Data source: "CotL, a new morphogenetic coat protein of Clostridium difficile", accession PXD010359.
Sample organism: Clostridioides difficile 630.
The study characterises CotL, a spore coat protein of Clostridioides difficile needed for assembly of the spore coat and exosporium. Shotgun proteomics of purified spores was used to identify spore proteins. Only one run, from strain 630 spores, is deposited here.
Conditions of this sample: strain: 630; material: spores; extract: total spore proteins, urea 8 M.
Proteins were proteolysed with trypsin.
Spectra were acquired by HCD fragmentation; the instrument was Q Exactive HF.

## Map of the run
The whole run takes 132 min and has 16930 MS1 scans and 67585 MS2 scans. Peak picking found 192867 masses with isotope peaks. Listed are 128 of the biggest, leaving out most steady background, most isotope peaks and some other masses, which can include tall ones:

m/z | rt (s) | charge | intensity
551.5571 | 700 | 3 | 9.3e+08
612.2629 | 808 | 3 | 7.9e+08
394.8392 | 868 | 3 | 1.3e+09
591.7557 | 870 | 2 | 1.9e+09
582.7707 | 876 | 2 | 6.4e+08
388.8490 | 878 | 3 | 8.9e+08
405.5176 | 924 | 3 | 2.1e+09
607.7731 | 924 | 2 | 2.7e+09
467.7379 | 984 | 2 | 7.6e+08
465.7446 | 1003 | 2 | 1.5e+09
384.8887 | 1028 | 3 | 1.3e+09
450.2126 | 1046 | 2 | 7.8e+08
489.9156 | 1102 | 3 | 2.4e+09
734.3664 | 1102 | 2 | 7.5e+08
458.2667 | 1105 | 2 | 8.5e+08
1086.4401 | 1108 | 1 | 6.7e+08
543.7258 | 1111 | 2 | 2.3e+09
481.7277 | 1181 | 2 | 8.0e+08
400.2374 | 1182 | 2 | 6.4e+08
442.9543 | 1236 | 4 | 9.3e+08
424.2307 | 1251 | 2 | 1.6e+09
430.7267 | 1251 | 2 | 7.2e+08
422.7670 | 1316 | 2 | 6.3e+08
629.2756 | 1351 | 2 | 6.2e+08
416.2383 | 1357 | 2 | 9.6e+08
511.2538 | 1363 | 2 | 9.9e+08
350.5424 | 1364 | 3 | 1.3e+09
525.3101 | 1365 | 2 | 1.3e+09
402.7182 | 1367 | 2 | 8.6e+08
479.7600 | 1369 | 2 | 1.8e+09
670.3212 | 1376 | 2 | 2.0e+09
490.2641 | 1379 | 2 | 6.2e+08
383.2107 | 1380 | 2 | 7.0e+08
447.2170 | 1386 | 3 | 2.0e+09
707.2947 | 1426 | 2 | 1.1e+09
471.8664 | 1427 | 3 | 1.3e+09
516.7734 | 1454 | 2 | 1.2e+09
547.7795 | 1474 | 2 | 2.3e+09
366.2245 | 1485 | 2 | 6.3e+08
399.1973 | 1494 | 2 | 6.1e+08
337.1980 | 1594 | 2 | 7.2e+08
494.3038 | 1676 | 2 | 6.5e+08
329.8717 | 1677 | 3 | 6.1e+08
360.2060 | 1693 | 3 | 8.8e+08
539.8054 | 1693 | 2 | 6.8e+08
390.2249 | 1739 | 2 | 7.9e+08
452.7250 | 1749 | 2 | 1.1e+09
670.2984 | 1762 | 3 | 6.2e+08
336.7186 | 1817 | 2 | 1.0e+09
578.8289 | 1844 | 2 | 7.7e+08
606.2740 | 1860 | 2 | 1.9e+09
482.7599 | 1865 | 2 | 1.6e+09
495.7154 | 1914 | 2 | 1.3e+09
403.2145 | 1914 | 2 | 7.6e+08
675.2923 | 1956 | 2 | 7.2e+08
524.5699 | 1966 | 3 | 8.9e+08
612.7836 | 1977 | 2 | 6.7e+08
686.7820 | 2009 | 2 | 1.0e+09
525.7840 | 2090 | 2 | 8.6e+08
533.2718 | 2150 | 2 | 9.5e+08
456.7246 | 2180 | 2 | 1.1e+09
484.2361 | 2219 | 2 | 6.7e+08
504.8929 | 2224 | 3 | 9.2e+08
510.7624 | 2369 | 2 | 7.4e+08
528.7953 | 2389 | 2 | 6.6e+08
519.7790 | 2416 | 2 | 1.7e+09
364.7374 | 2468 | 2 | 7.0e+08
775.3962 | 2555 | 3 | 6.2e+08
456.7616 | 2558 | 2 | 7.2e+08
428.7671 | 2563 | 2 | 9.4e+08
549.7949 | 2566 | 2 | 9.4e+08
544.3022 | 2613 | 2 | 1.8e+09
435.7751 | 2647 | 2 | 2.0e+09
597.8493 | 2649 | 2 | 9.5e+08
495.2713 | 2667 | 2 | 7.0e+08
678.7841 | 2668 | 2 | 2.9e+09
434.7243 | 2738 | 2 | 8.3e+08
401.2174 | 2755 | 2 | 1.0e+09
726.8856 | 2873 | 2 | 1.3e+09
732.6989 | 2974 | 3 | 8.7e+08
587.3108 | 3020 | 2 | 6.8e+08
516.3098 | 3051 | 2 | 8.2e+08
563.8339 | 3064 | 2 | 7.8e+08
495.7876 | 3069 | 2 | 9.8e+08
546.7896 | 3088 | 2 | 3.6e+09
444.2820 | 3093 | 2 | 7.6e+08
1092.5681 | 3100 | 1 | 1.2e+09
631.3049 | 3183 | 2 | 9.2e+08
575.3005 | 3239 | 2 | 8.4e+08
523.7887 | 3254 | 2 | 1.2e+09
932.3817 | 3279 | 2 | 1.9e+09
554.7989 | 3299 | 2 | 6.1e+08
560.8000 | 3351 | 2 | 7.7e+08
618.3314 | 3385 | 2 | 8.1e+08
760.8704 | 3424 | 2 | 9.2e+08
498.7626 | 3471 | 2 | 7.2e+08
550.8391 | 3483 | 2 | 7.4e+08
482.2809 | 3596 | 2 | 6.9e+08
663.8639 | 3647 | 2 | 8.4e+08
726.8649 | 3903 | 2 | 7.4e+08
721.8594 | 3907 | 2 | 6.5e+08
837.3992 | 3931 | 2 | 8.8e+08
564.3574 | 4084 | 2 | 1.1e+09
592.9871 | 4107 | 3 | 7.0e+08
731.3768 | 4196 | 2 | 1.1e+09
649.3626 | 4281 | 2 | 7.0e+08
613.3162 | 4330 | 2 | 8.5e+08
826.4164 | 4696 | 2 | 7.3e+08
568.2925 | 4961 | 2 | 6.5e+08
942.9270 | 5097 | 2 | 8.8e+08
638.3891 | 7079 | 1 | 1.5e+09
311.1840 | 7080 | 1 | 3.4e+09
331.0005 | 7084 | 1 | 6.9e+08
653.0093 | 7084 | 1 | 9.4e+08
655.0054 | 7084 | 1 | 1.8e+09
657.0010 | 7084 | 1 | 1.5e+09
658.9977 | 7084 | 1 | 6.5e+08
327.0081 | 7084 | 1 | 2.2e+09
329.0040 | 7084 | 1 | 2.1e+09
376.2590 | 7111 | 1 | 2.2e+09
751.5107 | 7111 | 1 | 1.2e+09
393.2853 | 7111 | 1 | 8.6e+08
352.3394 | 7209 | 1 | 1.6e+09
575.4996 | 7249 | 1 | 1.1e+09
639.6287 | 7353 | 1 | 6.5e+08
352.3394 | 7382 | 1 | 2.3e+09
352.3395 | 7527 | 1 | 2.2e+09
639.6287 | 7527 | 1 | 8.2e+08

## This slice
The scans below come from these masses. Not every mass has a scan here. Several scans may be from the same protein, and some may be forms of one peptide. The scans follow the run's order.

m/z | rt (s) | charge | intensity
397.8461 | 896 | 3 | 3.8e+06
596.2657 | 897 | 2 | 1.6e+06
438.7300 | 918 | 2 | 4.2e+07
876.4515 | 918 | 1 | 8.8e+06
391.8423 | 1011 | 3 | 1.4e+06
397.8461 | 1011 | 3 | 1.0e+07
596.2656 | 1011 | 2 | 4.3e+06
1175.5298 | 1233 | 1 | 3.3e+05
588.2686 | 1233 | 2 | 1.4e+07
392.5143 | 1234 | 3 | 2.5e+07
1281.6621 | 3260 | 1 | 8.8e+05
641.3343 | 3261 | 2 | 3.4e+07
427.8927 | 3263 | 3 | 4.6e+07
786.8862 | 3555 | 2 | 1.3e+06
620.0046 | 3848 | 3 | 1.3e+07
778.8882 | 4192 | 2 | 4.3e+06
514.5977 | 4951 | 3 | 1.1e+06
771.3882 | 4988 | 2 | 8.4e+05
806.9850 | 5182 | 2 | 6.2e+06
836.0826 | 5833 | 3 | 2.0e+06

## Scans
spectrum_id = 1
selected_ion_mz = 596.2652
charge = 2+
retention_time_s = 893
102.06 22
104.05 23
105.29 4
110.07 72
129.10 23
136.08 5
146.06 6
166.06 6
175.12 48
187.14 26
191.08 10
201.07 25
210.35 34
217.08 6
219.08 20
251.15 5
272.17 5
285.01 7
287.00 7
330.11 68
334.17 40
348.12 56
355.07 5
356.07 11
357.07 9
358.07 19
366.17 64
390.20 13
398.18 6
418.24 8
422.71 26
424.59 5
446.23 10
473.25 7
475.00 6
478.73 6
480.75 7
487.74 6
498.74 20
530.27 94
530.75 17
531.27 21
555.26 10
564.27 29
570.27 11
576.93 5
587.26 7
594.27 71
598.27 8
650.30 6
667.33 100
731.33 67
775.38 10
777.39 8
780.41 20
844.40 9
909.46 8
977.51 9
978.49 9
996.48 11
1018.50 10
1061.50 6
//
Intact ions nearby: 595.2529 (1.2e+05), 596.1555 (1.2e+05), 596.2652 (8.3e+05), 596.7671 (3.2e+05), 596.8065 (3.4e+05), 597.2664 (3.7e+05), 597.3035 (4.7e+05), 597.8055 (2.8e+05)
Fragment matches: 667.33 y6-CH4SO, 530.27 y5-CH4SO, 110.07 imm. H, 594.27 y5, 330.11 b3-H2O, 731.33 y6, 366.17 y6++, 348.12 b3, 175.12 y1, 334.17 y6-CH4SO++, 564.27 prec-CH4SO++, 422.71 y7++, 201.07 b2-H2O, 104.05 imm. M, 102.06 imm. E, 780.41 y7-CH4SO, 219.08 b2, 498.74 y9-CH4SO++, 530.75 y9++, 570.27 a5, 996.48 y9-CH4SO, 191.08 a2, 844.40 y7, 598.27 b5, 909.46 y8-CH4SO, 473.25 y4-CH4SO, 587.26 prec-H2O++, 217.08 internal SE, 251.15 internal IH
Assignment: MSEIHGM(ox)SQR
Confidence: confident
Protein: Indole pyruvate ferredoxin/flavodoxin oxidoreductase (iorB, Q181W6)

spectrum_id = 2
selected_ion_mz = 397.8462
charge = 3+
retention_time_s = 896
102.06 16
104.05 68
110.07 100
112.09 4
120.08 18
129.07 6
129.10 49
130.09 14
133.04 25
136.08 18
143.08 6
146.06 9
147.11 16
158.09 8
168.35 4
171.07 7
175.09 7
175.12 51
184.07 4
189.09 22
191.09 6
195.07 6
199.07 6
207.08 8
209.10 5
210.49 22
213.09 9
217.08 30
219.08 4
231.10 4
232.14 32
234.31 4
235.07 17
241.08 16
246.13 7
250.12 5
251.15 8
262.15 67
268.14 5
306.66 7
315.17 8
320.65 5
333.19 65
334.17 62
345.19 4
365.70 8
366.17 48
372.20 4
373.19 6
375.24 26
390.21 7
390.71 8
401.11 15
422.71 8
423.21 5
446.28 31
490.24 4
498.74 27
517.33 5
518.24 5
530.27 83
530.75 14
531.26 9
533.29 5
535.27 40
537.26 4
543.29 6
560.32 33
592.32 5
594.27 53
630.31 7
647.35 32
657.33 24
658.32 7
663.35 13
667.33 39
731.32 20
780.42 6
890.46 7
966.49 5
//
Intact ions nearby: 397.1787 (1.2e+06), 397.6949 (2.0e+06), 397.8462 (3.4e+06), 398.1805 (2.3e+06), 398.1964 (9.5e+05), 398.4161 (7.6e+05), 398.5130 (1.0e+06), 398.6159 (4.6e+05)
Same neutral mass as scan 1, at another charge and at about the same time. Shared peaks include scan 1's b2, y1, y5, y6, y6++, y7++ and y9++.
Fragment matches: 110.07 imm. H, 530.27 y5-CH4SO, 104.05 imm. M, 334.17 y6-CH4SO++, 594.27 y5, 175.12 y1, 366.17 y6++, 667.33 y6-CH4SO, 731.32 y6, 102.06 imm. E, 530.75 y9++, 158.09 y1-NH3, 422.71 y7++, 390.71 y7-CH4SO++, 390.21 y3, 191.09 a2, 373.19 y3-NH3, 112.09 imm. R-NH3, 219.08 b2, 372.20 y3-H2O
Assignment: MSEIHGM(ox)SQR
Confidence: confident
Protein: Indole pyruvate ferredoxin/flavodoxin oxidoreductase (iorB, Q181W6)

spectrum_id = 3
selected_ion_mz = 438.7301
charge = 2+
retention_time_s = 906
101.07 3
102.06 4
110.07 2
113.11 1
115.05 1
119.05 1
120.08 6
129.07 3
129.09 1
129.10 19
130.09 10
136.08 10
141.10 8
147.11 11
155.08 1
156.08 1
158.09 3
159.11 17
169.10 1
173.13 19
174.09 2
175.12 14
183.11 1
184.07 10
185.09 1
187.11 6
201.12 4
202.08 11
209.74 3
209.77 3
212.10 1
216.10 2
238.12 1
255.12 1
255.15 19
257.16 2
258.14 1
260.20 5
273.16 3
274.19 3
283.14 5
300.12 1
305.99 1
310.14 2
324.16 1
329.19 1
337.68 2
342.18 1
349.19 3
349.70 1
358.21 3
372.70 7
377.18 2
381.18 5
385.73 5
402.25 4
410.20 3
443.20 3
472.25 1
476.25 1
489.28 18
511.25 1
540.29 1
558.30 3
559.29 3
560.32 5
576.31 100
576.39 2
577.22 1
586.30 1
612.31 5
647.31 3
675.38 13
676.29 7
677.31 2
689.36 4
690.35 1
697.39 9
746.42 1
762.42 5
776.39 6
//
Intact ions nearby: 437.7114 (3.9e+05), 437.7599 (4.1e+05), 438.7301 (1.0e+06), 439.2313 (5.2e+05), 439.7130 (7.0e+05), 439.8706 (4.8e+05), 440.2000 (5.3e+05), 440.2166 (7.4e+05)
Fragment matches: 576.31 y5, 489.28 y4, 159.11 internal SV-CO, 175.12 y1, 675.38 y6, 202.08 b3, 184.07 b3-H2O, 372.70 y7-H2O++, 187.11 internal SV, 283.14 b4-H2O, 402.25 y3, 101.07 imm. Q, 274.19 y2, 558.30 y5-H2O, 158.09 y1-NH3, 174.09 a3, 216.10 internal SQ, 257.16 y2-NH3, 169.10 internal SV-H2O, 115.05 b2, 472.25 y4-NH3, 329.19 y6-H2O++
Assignment: GGSVSSQVR
Confidence: confident
Protein: Indole pyruvate ferredoxin/flavodoxin oxidoreductase (iorB, Q181W6)

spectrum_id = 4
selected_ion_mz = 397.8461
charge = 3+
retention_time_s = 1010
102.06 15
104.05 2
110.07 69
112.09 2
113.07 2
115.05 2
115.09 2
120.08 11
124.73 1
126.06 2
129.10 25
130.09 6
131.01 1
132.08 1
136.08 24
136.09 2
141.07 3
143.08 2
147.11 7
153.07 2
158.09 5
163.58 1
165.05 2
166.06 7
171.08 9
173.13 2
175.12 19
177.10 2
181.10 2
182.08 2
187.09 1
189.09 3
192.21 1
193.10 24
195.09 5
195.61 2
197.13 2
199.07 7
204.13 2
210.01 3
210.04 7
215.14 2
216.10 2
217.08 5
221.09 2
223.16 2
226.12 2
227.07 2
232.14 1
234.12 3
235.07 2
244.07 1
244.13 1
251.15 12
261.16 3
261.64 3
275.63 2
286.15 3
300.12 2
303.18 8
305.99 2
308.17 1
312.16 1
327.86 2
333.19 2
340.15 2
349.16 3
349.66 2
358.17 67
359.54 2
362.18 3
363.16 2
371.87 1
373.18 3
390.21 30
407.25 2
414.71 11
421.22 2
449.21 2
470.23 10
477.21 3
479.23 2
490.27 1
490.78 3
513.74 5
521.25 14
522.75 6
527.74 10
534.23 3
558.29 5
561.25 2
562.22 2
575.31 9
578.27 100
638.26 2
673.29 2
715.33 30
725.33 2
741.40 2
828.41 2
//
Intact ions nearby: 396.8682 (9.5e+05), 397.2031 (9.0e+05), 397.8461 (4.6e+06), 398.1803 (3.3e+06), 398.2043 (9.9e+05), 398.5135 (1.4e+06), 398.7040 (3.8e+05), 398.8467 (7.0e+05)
Fragment matches: 578.27 y5, 110.07 imm. H, 358.17 y6++, 390.21 y3, 715.33 y6, 175.12 y1, 102.06 imm. E, 521.25 y4, 251.15 internal IH, 414.71 y7++, 470.23 y8-H2O++, 171.08 b2-CH4SO, 303.18 y2, 199.07 internal SE-H2O, 522.75 y9++, 217.08 internal SE, 513.74 y9-H2O++, 158.09 y1-NH3, 195.09 internal HG, 373.18 y3-NH3, 286.15 y2-NH3, 477.21 b4, 189.09 internal SE-CO, 349.16 y6-H2O++, 449.21 a4, 349.66 y6-NH3++, 195.61 y3++, 235.07 b2, 300.12 b3-CH4SO, 223.16 internal IH-CO, 104.05 imm. M, 216.10 internal SQ, 561.25 y5-NH3, 112.09 imm. R-NH3, 479.23 y8++, 828.41 y7, 308.17 internal IHG, 187.09 y3-NH3++
Assignment: M(ox)SEIHGMSQR
Confidence: confident
Protein: Indole pyruvate ferredoxin/flavodoxin oxidoreductase (iorB, Q181W6)

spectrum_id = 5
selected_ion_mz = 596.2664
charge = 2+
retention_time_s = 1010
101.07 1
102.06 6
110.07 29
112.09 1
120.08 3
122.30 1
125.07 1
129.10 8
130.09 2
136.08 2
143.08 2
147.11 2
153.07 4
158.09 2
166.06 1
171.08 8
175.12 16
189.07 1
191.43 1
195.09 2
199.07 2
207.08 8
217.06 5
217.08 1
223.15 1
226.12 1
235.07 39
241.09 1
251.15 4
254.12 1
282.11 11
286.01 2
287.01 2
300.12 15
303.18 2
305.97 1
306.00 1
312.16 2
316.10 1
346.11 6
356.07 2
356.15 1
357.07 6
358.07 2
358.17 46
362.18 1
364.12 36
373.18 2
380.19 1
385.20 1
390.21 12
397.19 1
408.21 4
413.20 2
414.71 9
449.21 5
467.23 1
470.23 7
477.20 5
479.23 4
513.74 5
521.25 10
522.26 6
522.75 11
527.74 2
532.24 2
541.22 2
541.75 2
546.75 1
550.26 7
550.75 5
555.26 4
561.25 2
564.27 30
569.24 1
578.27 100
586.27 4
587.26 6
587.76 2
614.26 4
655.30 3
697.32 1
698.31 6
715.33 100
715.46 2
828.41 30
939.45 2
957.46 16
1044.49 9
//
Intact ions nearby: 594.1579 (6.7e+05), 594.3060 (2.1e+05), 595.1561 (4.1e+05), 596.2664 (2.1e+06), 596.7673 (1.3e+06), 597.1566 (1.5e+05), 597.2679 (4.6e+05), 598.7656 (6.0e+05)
The same neutral mass as scan 4, in a different charge state and at about the same time. The peaks in common include scan 4's y4, y5, y6, y6++, y7, y7++, y8++ and y9++.
Fragment matches: 578.27 y5, 715.33 y6, 358.17 y6++, 235.07 b2, 364.12 b3, 564.27 prec-CH4SO++, 828.41 y7, 110.07 imm. H, 957.46 y8, 175.12 y1, 300.12 b3-CH4SO, 390.21 y3, 522.75 y9++, 521.25 y4, 414.71 y7++, 1044.49 y9, 171.08 b2-CH4SO, 207.08 a2, 550.26 b5-CH4SO, 470.23 y8-H2O++, 587.26 prec-H2O++, 698.31 y6-NH3, 346.11 b3-H2O, 102.06 imm. E, 449.21 a4, 477.20 b4, 513.74 y9-H2O++, 217.06 b2-H2O, 479.23 y8++, 251.15 internal IH, 614.26 b5, 586.27 a5, 195.09 internal HG, 158.09 y1-NH3, 303.18 y2, 373.18 y3-NH3, 939.45 y8-H2O, 587.76 prec-NH3++, 413.20 b4-CH4SO, 112.09 imm. R-NH3, 380.19 internal EIH, 223.15 internal IH-CO, 697.32 y6-H2O, 362.18 internal EIH-H2O, 189.07 internal GM, 101.07 imm. Q
Assignment: M(ox)SEIHGMSQR
Confidence: confident
Protein: Indole pyruvate ferredoxin/flavodoxin oxidoreductase (iorB, Q181W6)

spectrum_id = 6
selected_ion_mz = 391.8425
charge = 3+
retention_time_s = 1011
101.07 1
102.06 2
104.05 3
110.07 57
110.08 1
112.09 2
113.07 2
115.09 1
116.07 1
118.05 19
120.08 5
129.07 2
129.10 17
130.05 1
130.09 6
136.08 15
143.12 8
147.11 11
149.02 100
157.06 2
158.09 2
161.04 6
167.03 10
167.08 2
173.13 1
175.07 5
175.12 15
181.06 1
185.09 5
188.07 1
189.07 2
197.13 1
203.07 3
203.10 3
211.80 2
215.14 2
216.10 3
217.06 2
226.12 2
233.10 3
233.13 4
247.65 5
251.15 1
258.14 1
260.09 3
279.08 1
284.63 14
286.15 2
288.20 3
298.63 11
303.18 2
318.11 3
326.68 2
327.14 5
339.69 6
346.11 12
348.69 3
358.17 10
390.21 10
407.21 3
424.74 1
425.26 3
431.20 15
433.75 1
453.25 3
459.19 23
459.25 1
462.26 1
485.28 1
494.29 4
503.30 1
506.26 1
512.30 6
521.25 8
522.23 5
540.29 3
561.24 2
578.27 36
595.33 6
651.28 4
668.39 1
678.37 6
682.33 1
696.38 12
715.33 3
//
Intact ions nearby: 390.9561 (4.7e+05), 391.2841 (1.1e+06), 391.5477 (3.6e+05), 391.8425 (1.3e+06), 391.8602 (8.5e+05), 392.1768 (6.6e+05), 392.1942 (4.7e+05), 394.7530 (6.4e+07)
Compared with scan 4, the neutral mass is about 18.01 Da lighter. The peaks in common include scan 4's y1, y2, y3, y4, y5, y6 and y6++. Moved by the same mass: that scan's b2 to 217.06, b4 to 459.19.
Fragment matches: 110.07 imm. H, 578.27 y5, 459.19 b4, 175.12 y1, 431.20 a4, 346.11 b3, 298.63 b5++, 358.17 y6++, 390.21 y3, 521.25 y4, 327.14 b6++, 104.05 imm. M, 715.33 y6, 318.11 a3, 158.09 y1-NH3, 102.06 imm. E, 303.18 y2, 217.06 b2, 286.15 y2-NH3, 189.07 a2, 112.09 imm. R-NH3, 101.07 imm. Q
Assignment: M(ox)S(-h2o)EIHGMSQR
Confidence: possible
Not ruled out: M(ox)SE(-h2o)IHGMSQR [unlikely]
Protein: Indole pyruvate ferredoxin/flavodoxin oxidoreductase (iorB, Q181W6)

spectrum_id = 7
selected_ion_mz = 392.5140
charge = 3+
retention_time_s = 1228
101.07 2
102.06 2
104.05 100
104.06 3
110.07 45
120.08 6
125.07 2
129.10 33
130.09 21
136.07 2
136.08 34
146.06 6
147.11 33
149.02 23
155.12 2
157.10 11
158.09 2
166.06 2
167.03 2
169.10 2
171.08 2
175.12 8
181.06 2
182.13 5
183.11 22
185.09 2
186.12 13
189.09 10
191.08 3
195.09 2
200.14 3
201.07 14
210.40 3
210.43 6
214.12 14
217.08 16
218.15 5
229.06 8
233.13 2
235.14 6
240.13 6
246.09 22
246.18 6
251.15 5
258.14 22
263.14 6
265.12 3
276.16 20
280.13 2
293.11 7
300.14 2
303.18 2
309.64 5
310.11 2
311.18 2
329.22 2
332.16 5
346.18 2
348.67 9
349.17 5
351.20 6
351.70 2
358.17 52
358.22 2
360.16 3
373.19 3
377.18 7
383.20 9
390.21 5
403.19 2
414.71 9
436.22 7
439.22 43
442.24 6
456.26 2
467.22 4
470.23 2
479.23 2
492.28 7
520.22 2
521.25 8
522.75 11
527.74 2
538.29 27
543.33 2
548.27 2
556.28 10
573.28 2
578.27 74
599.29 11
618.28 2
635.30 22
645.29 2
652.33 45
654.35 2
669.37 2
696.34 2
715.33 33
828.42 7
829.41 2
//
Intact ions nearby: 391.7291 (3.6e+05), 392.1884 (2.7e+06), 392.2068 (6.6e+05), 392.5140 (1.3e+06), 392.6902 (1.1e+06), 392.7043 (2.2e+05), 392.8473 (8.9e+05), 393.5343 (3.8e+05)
Compared with scan 1, the neutral mass is about 16.00 Da lighter. Recurring here: scan 1's y1. Shifted by that mass, divided by the ion's charge: that scan's y5 to 578.27, y6 to 715.33, y6++ to 358.17, y7 to 828.42, y7++ to 414.71.
Fragment matches: 104.05 imm. M, 578.27 y5, 358.17 y6++, 110.07 imm. H, 715.33 y6, 201.07 b2-H2O, 522.75 y9++, 414.71 y7++, 175.12 y1, 521.25 y4, 828.42 y7, 390.21 y3, 191.08 a2, 373.19 y3-NH3, 101.07 imm. Q, 102.06 imm. E, 158.09 y1-NH3, 479.23 y8++, 470.23 y8-H2O++, 303.18 y2
Assignment: MSEIHGMSQR
Confidence: confident
Protein: Indole pyruvate ferredoxin/flavodoxin oxidoreductase (iorB, Q181W6)

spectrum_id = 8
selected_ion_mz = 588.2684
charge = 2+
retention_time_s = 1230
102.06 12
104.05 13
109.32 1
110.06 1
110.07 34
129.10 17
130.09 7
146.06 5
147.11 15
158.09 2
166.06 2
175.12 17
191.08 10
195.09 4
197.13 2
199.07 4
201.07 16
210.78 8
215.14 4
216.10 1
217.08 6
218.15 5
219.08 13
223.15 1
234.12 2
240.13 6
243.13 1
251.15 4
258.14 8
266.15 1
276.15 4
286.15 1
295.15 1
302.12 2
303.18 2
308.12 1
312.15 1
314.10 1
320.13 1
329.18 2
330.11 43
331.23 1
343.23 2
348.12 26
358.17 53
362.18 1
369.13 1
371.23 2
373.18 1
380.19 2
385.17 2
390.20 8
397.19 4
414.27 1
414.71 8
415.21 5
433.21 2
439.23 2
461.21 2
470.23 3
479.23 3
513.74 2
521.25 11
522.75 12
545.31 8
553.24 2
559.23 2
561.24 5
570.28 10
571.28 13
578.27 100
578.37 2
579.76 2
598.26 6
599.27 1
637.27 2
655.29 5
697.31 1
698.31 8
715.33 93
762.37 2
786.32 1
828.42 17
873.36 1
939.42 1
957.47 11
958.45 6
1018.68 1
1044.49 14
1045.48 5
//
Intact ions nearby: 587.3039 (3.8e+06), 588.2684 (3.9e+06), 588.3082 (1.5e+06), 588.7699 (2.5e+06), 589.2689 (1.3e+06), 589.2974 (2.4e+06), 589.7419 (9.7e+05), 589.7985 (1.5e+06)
The same neutral mass as scan 7, in a different charge state and at about the same time. The peaks in common include that scan's y4, y5, y6, y6++, y7, y7++, y8++ and y9++.
Fragment matches: 578.27 y5, 715.33 y6, 358.17 y6++, 330.11 b3-H2O, 110.07 imm. H, 348.12 b3, 175.12 y1, 828.42 y7, 201.07 b2-H2O, 1044.49 y9, 104.05 imm. M, 219.08 b2, 102.06 imm. E, 522.75 y9++, 957.47 y8, 521.25 y4, 191.08 a2, 390.20 y3, 414.71 y7++, 698.31 y6-NH3, 217.08 internal SE, 598.26 b5, 561.24 y5-NH3, 655.29 b6, 215.14 internal EI-CO, 251.15 internal IH, 199.07 internal SE-H2O, 195.09 internal HG, 479.23 y8++, 470.23 y8-H2O++, 303.18 y2, 158.09 y1-NH3, 380.19 internal EIH, 461.21 b4, 513.74 y9-H2O++, 579.76 prec-NH3++, 637.27 b6-H2O, 373.18 y3-NH3, 216.10 internal SQ, 786.32 b7, 320.13 a3, 873.36 b8, 243.13 internal EI, 223.15 internal IH-CO, 286.15 y2-NH3
Assignment: MSEIHGMSQR
Confidence: confident
Protein: Indole pyruvate ferredoxin/flavodoxin oxidoreductase (iorB, Q181W6)

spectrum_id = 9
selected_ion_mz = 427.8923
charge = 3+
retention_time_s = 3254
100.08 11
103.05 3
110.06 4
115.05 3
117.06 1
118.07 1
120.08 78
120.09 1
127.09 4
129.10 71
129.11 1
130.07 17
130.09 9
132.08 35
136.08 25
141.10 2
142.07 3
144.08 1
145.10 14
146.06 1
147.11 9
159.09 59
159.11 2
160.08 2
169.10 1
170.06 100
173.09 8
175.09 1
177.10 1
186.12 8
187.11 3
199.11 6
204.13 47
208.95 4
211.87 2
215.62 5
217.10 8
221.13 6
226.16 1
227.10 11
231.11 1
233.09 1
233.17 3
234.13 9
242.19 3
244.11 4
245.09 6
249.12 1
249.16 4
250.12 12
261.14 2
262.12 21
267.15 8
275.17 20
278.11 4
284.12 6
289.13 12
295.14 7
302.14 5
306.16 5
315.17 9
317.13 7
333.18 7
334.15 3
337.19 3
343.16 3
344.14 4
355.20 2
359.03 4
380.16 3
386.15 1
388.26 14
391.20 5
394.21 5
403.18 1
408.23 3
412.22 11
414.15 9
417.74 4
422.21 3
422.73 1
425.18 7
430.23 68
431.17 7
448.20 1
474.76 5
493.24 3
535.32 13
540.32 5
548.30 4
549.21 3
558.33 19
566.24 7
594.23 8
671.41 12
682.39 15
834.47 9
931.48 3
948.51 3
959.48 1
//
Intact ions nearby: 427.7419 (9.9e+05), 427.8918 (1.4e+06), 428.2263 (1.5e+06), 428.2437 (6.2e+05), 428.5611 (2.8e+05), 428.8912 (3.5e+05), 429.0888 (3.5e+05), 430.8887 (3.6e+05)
Fragment matches: 120.08 imm. F, 129.10 y1-H2O, 430.23 y4, 159.09 imm. W, 204.13 y2, 136.08 imm. Y, 262.12 internal FN, 558.33 y5, 671.41 y6, 250.12 internal NY-CO, 227.10 internal PE, 412.22 y4-H2O, 130.09 y1-NH3, 315.17 y3-H2O, 834.47 y7, 147.11 y1, 186.12 y2-H2O, 594.23 b4-NH3, 425.18 internal FNY, 431.17 b3-NH3, 333.18 y3, 284.12 internal PEG, 199.11 internal PE-CO, 391.20 internal NYL, 215.62 y4++, 474.76 y8++, 306.16 a2, 540.32 y5-H2O, 278.11 internal NY, 548.30 y9++, 417.74 y7++, 422.21 prec-NH3+++, 187.11 y2-NH3, 334.15 b2, 931.48 b7-H2O, 337.19 internal KPE-H2O, 242.19 internal LK, 948.51 y8, 355.20 internal KPE, 226.16 internal KP, 448.20 b3
Assignment: WFNYLKPEGK
Confidence: confident
Protein: Indole pyruvate ferredoxin/flavodoxin oxidoreductase (iorB, Q181W6)
Probable second peptide in the scan: ATFFIAGK, 2+, precursor 427.74. Ions: 173.09 b2, 275.17 y3, 388.26 y4, 535.32 y5, 682.39 y6

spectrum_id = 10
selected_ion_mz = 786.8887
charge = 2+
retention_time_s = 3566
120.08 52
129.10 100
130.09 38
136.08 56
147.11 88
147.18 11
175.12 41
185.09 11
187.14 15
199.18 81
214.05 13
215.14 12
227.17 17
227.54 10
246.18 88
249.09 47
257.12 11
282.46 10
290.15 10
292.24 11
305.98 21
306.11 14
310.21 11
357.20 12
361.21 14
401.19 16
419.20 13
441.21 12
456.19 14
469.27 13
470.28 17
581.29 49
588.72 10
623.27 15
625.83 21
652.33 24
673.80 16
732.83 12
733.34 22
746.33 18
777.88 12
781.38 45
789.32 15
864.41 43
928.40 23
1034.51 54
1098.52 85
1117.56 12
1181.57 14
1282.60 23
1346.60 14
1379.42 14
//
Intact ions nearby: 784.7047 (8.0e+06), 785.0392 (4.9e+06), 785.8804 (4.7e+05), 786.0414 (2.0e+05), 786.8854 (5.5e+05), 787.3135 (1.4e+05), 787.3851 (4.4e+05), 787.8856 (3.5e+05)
Fragment matches: 129.10 y1-H2O, 246.18 y2, 147.11 y1, 1098.52 y10, 199.18 a2, 136.08 imm. Y, 1034.51 y10-CH4SO, 581.29 y5, 249.09 internal TM(ox), 781.38 y7, 864.41 y8-CH4SO, 130.09 y1-NH3, 652.33 y6, 928.40 y8, 1282.60 y12-CH4SO, 227.17 b2, 673.80 y12++, 623.27 y11++, 187.14 internal LT-CO, 456.19 y8-NH3++, 1346.60 y12, 306.11 internal TM(ox)G, 361.21 y3, 419.20 internal LTM(ox)G, 777.88 prec-H2O++, 215.14 internal LT, 310.21 b3-H2O
Assignment: LLTM(ox)GLM(ox)EAGYDVK
Confidence: confident
Protein: Indole pyruvate ferredoxin/flavodoxin oxidoreductase (iorB, Q181W6)

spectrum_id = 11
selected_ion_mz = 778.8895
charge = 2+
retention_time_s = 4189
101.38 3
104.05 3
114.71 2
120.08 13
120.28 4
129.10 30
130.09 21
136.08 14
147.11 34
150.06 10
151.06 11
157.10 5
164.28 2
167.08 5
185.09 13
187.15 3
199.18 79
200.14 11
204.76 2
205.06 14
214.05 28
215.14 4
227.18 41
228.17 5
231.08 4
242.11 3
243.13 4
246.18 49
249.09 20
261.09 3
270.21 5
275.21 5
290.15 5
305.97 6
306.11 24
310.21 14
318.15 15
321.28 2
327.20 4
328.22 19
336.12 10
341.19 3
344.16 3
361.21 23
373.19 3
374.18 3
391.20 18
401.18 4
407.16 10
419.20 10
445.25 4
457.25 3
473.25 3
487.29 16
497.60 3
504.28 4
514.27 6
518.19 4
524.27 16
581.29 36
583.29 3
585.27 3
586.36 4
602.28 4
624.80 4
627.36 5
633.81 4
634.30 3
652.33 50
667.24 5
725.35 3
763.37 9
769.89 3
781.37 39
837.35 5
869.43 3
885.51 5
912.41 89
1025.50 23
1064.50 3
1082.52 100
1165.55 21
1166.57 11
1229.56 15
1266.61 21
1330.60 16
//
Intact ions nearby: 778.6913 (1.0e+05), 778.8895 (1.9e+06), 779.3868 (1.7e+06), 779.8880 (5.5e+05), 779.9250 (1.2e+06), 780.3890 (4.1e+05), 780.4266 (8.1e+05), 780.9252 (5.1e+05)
Relative to scan 10, this peptide measures about 16.00 Da lighter. Shared peaks include that scan's b2, y1, y2, y3, y5, y6 and y7. Shifted by that mass: scan 10's y8 to 912.41, y10 to 1082.52, y12 to 1330.60.
Fragment matches: 1082.52 y10, 912.41 y8, 199.18 a2, 652.33 y6, 246.18 y2, 227.18 b2, 781.37 y7, 581.29 y5, 147.11 y1, 129.10 y1-H2O, 306.11 internal TM(ox)G, 361.21 y3, 1025.50 y9, 1266.61 y12-CH4SO, 130.09 y1-NH3, 1165.55 y11-CH4SO, 249.09 internal TM(ox), 328.22 b3, 1330.60 y12, 524.27 y4, 318.15 internal M(ox)GL, 1229.56 y11, 136.08 imm. Y, 205.06 internal M(ox)G, 310.21 b3-H2O, 419.20 internal LTM(ox)G, 336.12 internal GYD, 407.16 internal AGYD, 763.37 y7-H2O, 514.27 b5-H2O, 627.36 b6-H2O, 215.14 internal LT, 231.08 internal TM(ox)-H2O, 457.25 b4-H2O, 1064.50 y10-H2O, 769.89 prec-H2O++, 261.09 internal ME, 187.15 internal LT-CO, 374.18 internal LME, 104.05 imm. M
Assignment: LLTM(ox)GLMEAGYDVK
Confidence: confident
Protein: Indole pyruvate ferredoxin/flavodoxin oxidoreductase (iorB, Q181W6)

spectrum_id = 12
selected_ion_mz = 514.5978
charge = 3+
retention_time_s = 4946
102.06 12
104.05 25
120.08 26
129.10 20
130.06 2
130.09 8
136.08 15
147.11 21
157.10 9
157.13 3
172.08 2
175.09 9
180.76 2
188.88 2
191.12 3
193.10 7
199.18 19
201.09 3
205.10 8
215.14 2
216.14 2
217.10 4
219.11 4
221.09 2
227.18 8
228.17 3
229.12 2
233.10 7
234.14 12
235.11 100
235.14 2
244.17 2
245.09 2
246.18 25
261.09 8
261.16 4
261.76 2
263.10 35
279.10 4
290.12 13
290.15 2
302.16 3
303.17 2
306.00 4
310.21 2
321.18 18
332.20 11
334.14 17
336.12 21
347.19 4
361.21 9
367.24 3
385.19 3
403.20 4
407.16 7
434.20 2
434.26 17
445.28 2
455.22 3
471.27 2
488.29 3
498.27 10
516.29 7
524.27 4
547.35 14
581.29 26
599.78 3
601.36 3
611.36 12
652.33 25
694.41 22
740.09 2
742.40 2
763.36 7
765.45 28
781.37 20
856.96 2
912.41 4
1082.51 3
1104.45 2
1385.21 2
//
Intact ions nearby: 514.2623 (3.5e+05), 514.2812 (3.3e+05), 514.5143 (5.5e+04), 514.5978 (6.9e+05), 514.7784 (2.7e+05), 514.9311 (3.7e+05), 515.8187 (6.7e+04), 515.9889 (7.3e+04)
Fragment matches: 581.29 y5, 246.18 y2, 652.33 y6, 104.05 imm. M, 336.12 internal GYD, 147.11 y1, 129.10 y1-H2O, 781.37 y7, 199.18 a2, 136.08 imm. Y, 290.12 internal TMG, 102.06 imm. E, 611.36 b6-H2O, 498.27 b5-H2O, 361.21 y3, 227.18 b2, 130.09 y1-NH3, 407.16 internal AGYD, 763.36 y7-H2O, 516.29 b5, 524.27 y4, 912.41 y8, 403.20 internal LTMG, 302.16 internal MGL, 228.17 y2-H2O, 1082.51 y10, 488.29 a5, 310.21 b3-H2O, 742.40 b7-H2O
Assignment: LLTMGLMEAGYDVK with an M+1 precursor
Confidence: confident
Protein: Indole pyruvate ferredoxin/flavodoxin oxidoreductase (iorB, Q181W6)

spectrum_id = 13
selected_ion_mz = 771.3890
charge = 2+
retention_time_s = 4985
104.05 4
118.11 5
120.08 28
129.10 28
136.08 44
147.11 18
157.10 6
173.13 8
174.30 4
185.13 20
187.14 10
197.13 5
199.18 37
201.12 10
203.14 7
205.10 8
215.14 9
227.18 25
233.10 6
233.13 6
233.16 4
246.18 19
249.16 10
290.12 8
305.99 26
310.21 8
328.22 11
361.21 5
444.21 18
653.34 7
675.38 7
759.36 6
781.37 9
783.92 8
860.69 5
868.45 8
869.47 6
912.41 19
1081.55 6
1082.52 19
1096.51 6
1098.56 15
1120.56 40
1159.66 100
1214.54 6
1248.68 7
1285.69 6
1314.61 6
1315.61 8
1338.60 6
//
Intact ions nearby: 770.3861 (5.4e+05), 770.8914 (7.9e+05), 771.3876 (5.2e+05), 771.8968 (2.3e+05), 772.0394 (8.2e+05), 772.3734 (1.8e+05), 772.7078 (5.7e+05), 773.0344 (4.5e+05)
Fragment matches: 136.08 imm. Y, 199.18 a2, 129.10 y1-H2O, 227.18 b2, 1082.52 y10, 246.18 y2, 912.41 y8, 147.11 y1, 328.22 b3, 781.37 y7, 310.21 b3-H2O, 1315.61 y12 13C, 290.12 internal TMG, 1314.61 y12, 361.21 y3, 104.05 imm. M
Assignment: LLTMGLMEAGYDVK with an M+1 precursor
Confidence: confident
Protein: Indole pyruvate ferredoxin/flavodoxin oxidoreductase (iorB, Q181W6)

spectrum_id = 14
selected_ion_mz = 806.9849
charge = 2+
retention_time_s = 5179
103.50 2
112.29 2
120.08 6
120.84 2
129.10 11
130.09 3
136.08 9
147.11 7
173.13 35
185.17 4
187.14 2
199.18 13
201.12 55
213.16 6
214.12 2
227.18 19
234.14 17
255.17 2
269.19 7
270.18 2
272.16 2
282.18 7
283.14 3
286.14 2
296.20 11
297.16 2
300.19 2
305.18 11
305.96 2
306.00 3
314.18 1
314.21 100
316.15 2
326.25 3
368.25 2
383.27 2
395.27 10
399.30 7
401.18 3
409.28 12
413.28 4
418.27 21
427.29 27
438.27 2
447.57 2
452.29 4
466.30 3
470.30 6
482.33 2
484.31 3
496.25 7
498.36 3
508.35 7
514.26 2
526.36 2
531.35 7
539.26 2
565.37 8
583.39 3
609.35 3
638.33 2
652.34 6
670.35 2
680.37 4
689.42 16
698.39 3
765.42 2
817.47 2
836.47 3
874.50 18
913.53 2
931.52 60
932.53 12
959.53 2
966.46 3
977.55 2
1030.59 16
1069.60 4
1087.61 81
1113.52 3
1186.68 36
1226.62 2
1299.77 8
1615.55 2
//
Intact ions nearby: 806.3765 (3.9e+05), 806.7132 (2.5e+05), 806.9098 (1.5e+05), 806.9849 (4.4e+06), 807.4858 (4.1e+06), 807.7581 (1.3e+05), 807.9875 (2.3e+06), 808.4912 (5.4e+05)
Fragment matches: 314.21 b3, 1087.61 y12, 931.52 y10, 201.12 b2, 1186.68 y13, 173.13 a2, 427.29 b4, 418.27 y4, 227.18 internal IL, 874.50 y9, 234.14 y2, 1030.59 y11, 689.42 y7, 199.18 internal IL-CO, 409.28 b4-H2O, 305.18 y3, 129.10 y1-H2O, 296.20 b3-H2O, 565.37 b6-H2O, 1299.77 y14, 508.35 b5-H2O, 399.30 a4, 147.11 y1, 531.35 y5, 213.16 internal LV, 185.17 internal LV-CO, 1069.60 y12-H2O, 583.39 b6, 130.09 y1-NH3, 326.25 internal LLV, 498.36 a5, 214.12 internal GVG, 526.36 b5, 270.18 internal LVG, 383.27 internal LLVG, 272.16 internal GTI
Assignment: SILLVGVGGQGTILASK
Confidence: confident
Protein: Indole pyruvate ferredoxin/flavodoxin oxidoreductase (iorB, Q181W6)

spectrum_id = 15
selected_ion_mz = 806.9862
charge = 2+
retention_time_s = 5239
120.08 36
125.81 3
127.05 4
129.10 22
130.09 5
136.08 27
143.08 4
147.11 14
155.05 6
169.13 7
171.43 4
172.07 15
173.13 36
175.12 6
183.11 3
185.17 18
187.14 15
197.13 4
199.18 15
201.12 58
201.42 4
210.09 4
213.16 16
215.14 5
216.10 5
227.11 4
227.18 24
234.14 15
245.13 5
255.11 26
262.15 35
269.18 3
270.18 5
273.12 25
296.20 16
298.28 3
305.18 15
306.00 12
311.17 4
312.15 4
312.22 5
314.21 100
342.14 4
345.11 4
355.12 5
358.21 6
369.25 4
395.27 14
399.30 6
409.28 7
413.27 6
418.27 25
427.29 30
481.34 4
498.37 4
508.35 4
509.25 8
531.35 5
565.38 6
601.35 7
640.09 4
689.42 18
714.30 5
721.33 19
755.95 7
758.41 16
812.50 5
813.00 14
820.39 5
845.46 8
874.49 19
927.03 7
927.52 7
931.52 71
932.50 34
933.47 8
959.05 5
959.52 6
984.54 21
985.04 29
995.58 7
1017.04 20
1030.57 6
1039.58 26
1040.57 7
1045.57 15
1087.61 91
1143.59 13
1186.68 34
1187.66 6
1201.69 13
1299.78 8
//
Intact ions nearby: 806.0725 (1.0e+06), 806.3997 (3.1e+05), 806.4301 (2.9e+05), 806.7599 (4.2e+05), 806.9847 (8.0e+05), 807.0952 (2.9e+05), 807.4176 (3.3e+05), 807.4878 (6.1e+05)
The same precursor as scan 14. Recurring here: scan 14's y4, y5, y7, y9, y10, y12, y13 and y14.
Fragment matches: 314.21 b3, 1087.61 y12, 931.52 y10, 201.12 b2, 173.13 a2, 1186.68 y13, 427.29 b4, 418.27 y4, 227.18 internal IL, 129.10 y1-H2O, 874.49 y9, 185.17 internal LV-CO, 689.42 y7, 296.20 b3-H2O, 213.16 internal LV, 305.18 y3, 187.14 internal TI-CO, 234.14 y2, 199.18 internal IL-CO, 147.11 y1, 1299.78 y14, 409.28 b4-H2O, 399.30 a4, 565.38 b6-H2O, 270.18 internal LVG, 130.09 y1-NH3, 531.35 y5, 215.14 internal TI, 508.35 b5-H2O, 197.13 internal TI-H2O, 183.11 b2-H2O
Assignment: SILLVGVGGQGTILASK
Confidence: confident
Protein: Indole pyruvate ferredoxin/flavodoxin oxidoreductase (iorB, Q181W6)

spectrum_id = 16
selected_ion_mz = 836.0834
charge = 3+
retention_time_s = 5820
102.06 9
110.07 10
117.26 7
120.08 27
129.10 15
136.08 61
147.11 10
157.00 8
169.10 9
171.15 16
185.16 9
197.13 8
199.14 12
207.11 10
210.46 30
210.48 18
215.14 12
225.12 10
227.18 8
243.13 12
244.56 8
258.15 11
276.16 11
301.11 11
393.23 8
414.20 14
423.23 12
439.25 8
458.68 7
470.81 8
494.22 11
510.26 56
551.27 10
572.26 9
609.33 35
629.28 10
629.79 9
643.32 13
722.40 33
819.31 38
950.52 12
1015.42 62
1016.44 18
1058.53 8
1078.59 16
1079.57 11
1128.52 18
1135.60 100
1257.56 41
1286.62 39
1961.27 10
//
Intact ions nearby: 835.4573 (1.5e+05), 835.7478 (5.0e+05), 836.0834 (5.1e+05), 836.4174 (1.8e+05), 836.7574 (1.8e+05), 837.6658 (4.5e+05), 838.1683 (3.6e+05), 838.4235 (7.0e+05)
Fragment matches: 1135.60 y11, 1015.42 b9, 136.08 imm. Y, 510.26 y4, 1257.56 b11, 819.31 b7, 609.33 y5, 722.40 y6, 120.08 imm. F, 1128.52 b10, 1078.59 y10, 129.10 y1-H2O, 215.14 internal IE-CO, 243.13 internal IE, 950.52 y8, 423.23 y3, 276.16 y2, 301.11 internal GGAD, 258.15 y2-H2O, 110.07 imm. H, 225.12 internal IE-H2O, 147.11 y1, 629.28 b11++, 102.06 imm. E, 197.13 internal PV, 227.18 internal IL, 458.68 b8++
Assignment: YGDC(cam)VHSPVIEIGGADILVSFEK with an M+1 precursor
Confidence: confident
Protein: Indole pyruvate ferredoxin/flavodoxin oxidoreductase (iorB, Q181W6)

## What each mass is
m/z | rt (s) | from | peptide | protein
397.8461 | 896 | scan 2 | MSEIHGM(ox)SQR | iorB
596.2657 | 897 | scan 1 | MSEIHGM(ox)SQR | iorB
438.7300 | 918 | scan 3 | GGSVSSQVR | iorB
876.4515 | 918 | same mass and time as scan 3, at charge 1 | GGSVSSQVR | iorB
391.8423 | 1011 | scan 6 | M(ox)S(-h2o)EIHGMSQR (site uncertain) | iorB
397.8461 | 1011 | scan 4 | M(ox)SEIHGMSQR | iorB
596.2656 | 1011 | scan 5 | M(ox)SEIHGMSQR | iorB
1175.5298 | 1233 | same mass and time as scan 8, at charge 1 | MSEIHGMSQR | iorB
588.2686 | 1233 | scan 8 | MSEIHGMSQR | iorB
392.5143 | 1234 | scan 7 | MSEIHGMSQR | iorB
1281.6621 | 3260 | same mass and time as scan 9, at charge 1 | WFNYLKPEGK | iorB
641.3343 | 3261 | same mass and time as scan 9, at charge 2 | WFNYLKPEGK | iorB
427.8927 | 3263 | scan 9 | WFNYLKPEGK | iorB
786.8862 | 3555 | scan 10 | LLTM(ox)GLM(ox)EAGYDVK | iorB
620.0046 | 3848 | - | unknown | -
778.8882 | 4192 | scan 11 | LLTM(ox)GLMEAGYDVK | iorB
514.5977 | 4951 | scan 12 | LLTMGLMEAGYDVK with an M+1 precursor | iorB
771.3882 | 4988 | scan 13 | LLTMGLMEAGYDVK with an M+1 precursor | iorB
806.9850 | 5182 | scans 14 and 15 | SILLVGVGGQGTILASK | iorB
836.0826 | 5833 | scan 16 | YGDC(cam)VHSPVIEIGGADILVSFEK with an M+1 precursor | iorB

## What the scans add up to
- Scans 1, 2, 3, 4, 5, 6, 7, 8, 9, 10, 11, 12, 13, 14, 15 and 16: 6 peptides of Indole pyruvate ferredoxin/flavodoxin oxidoreductase (iorB, Q181W6). These scans cover residues 4-76 and 82-91 of its 191 residues.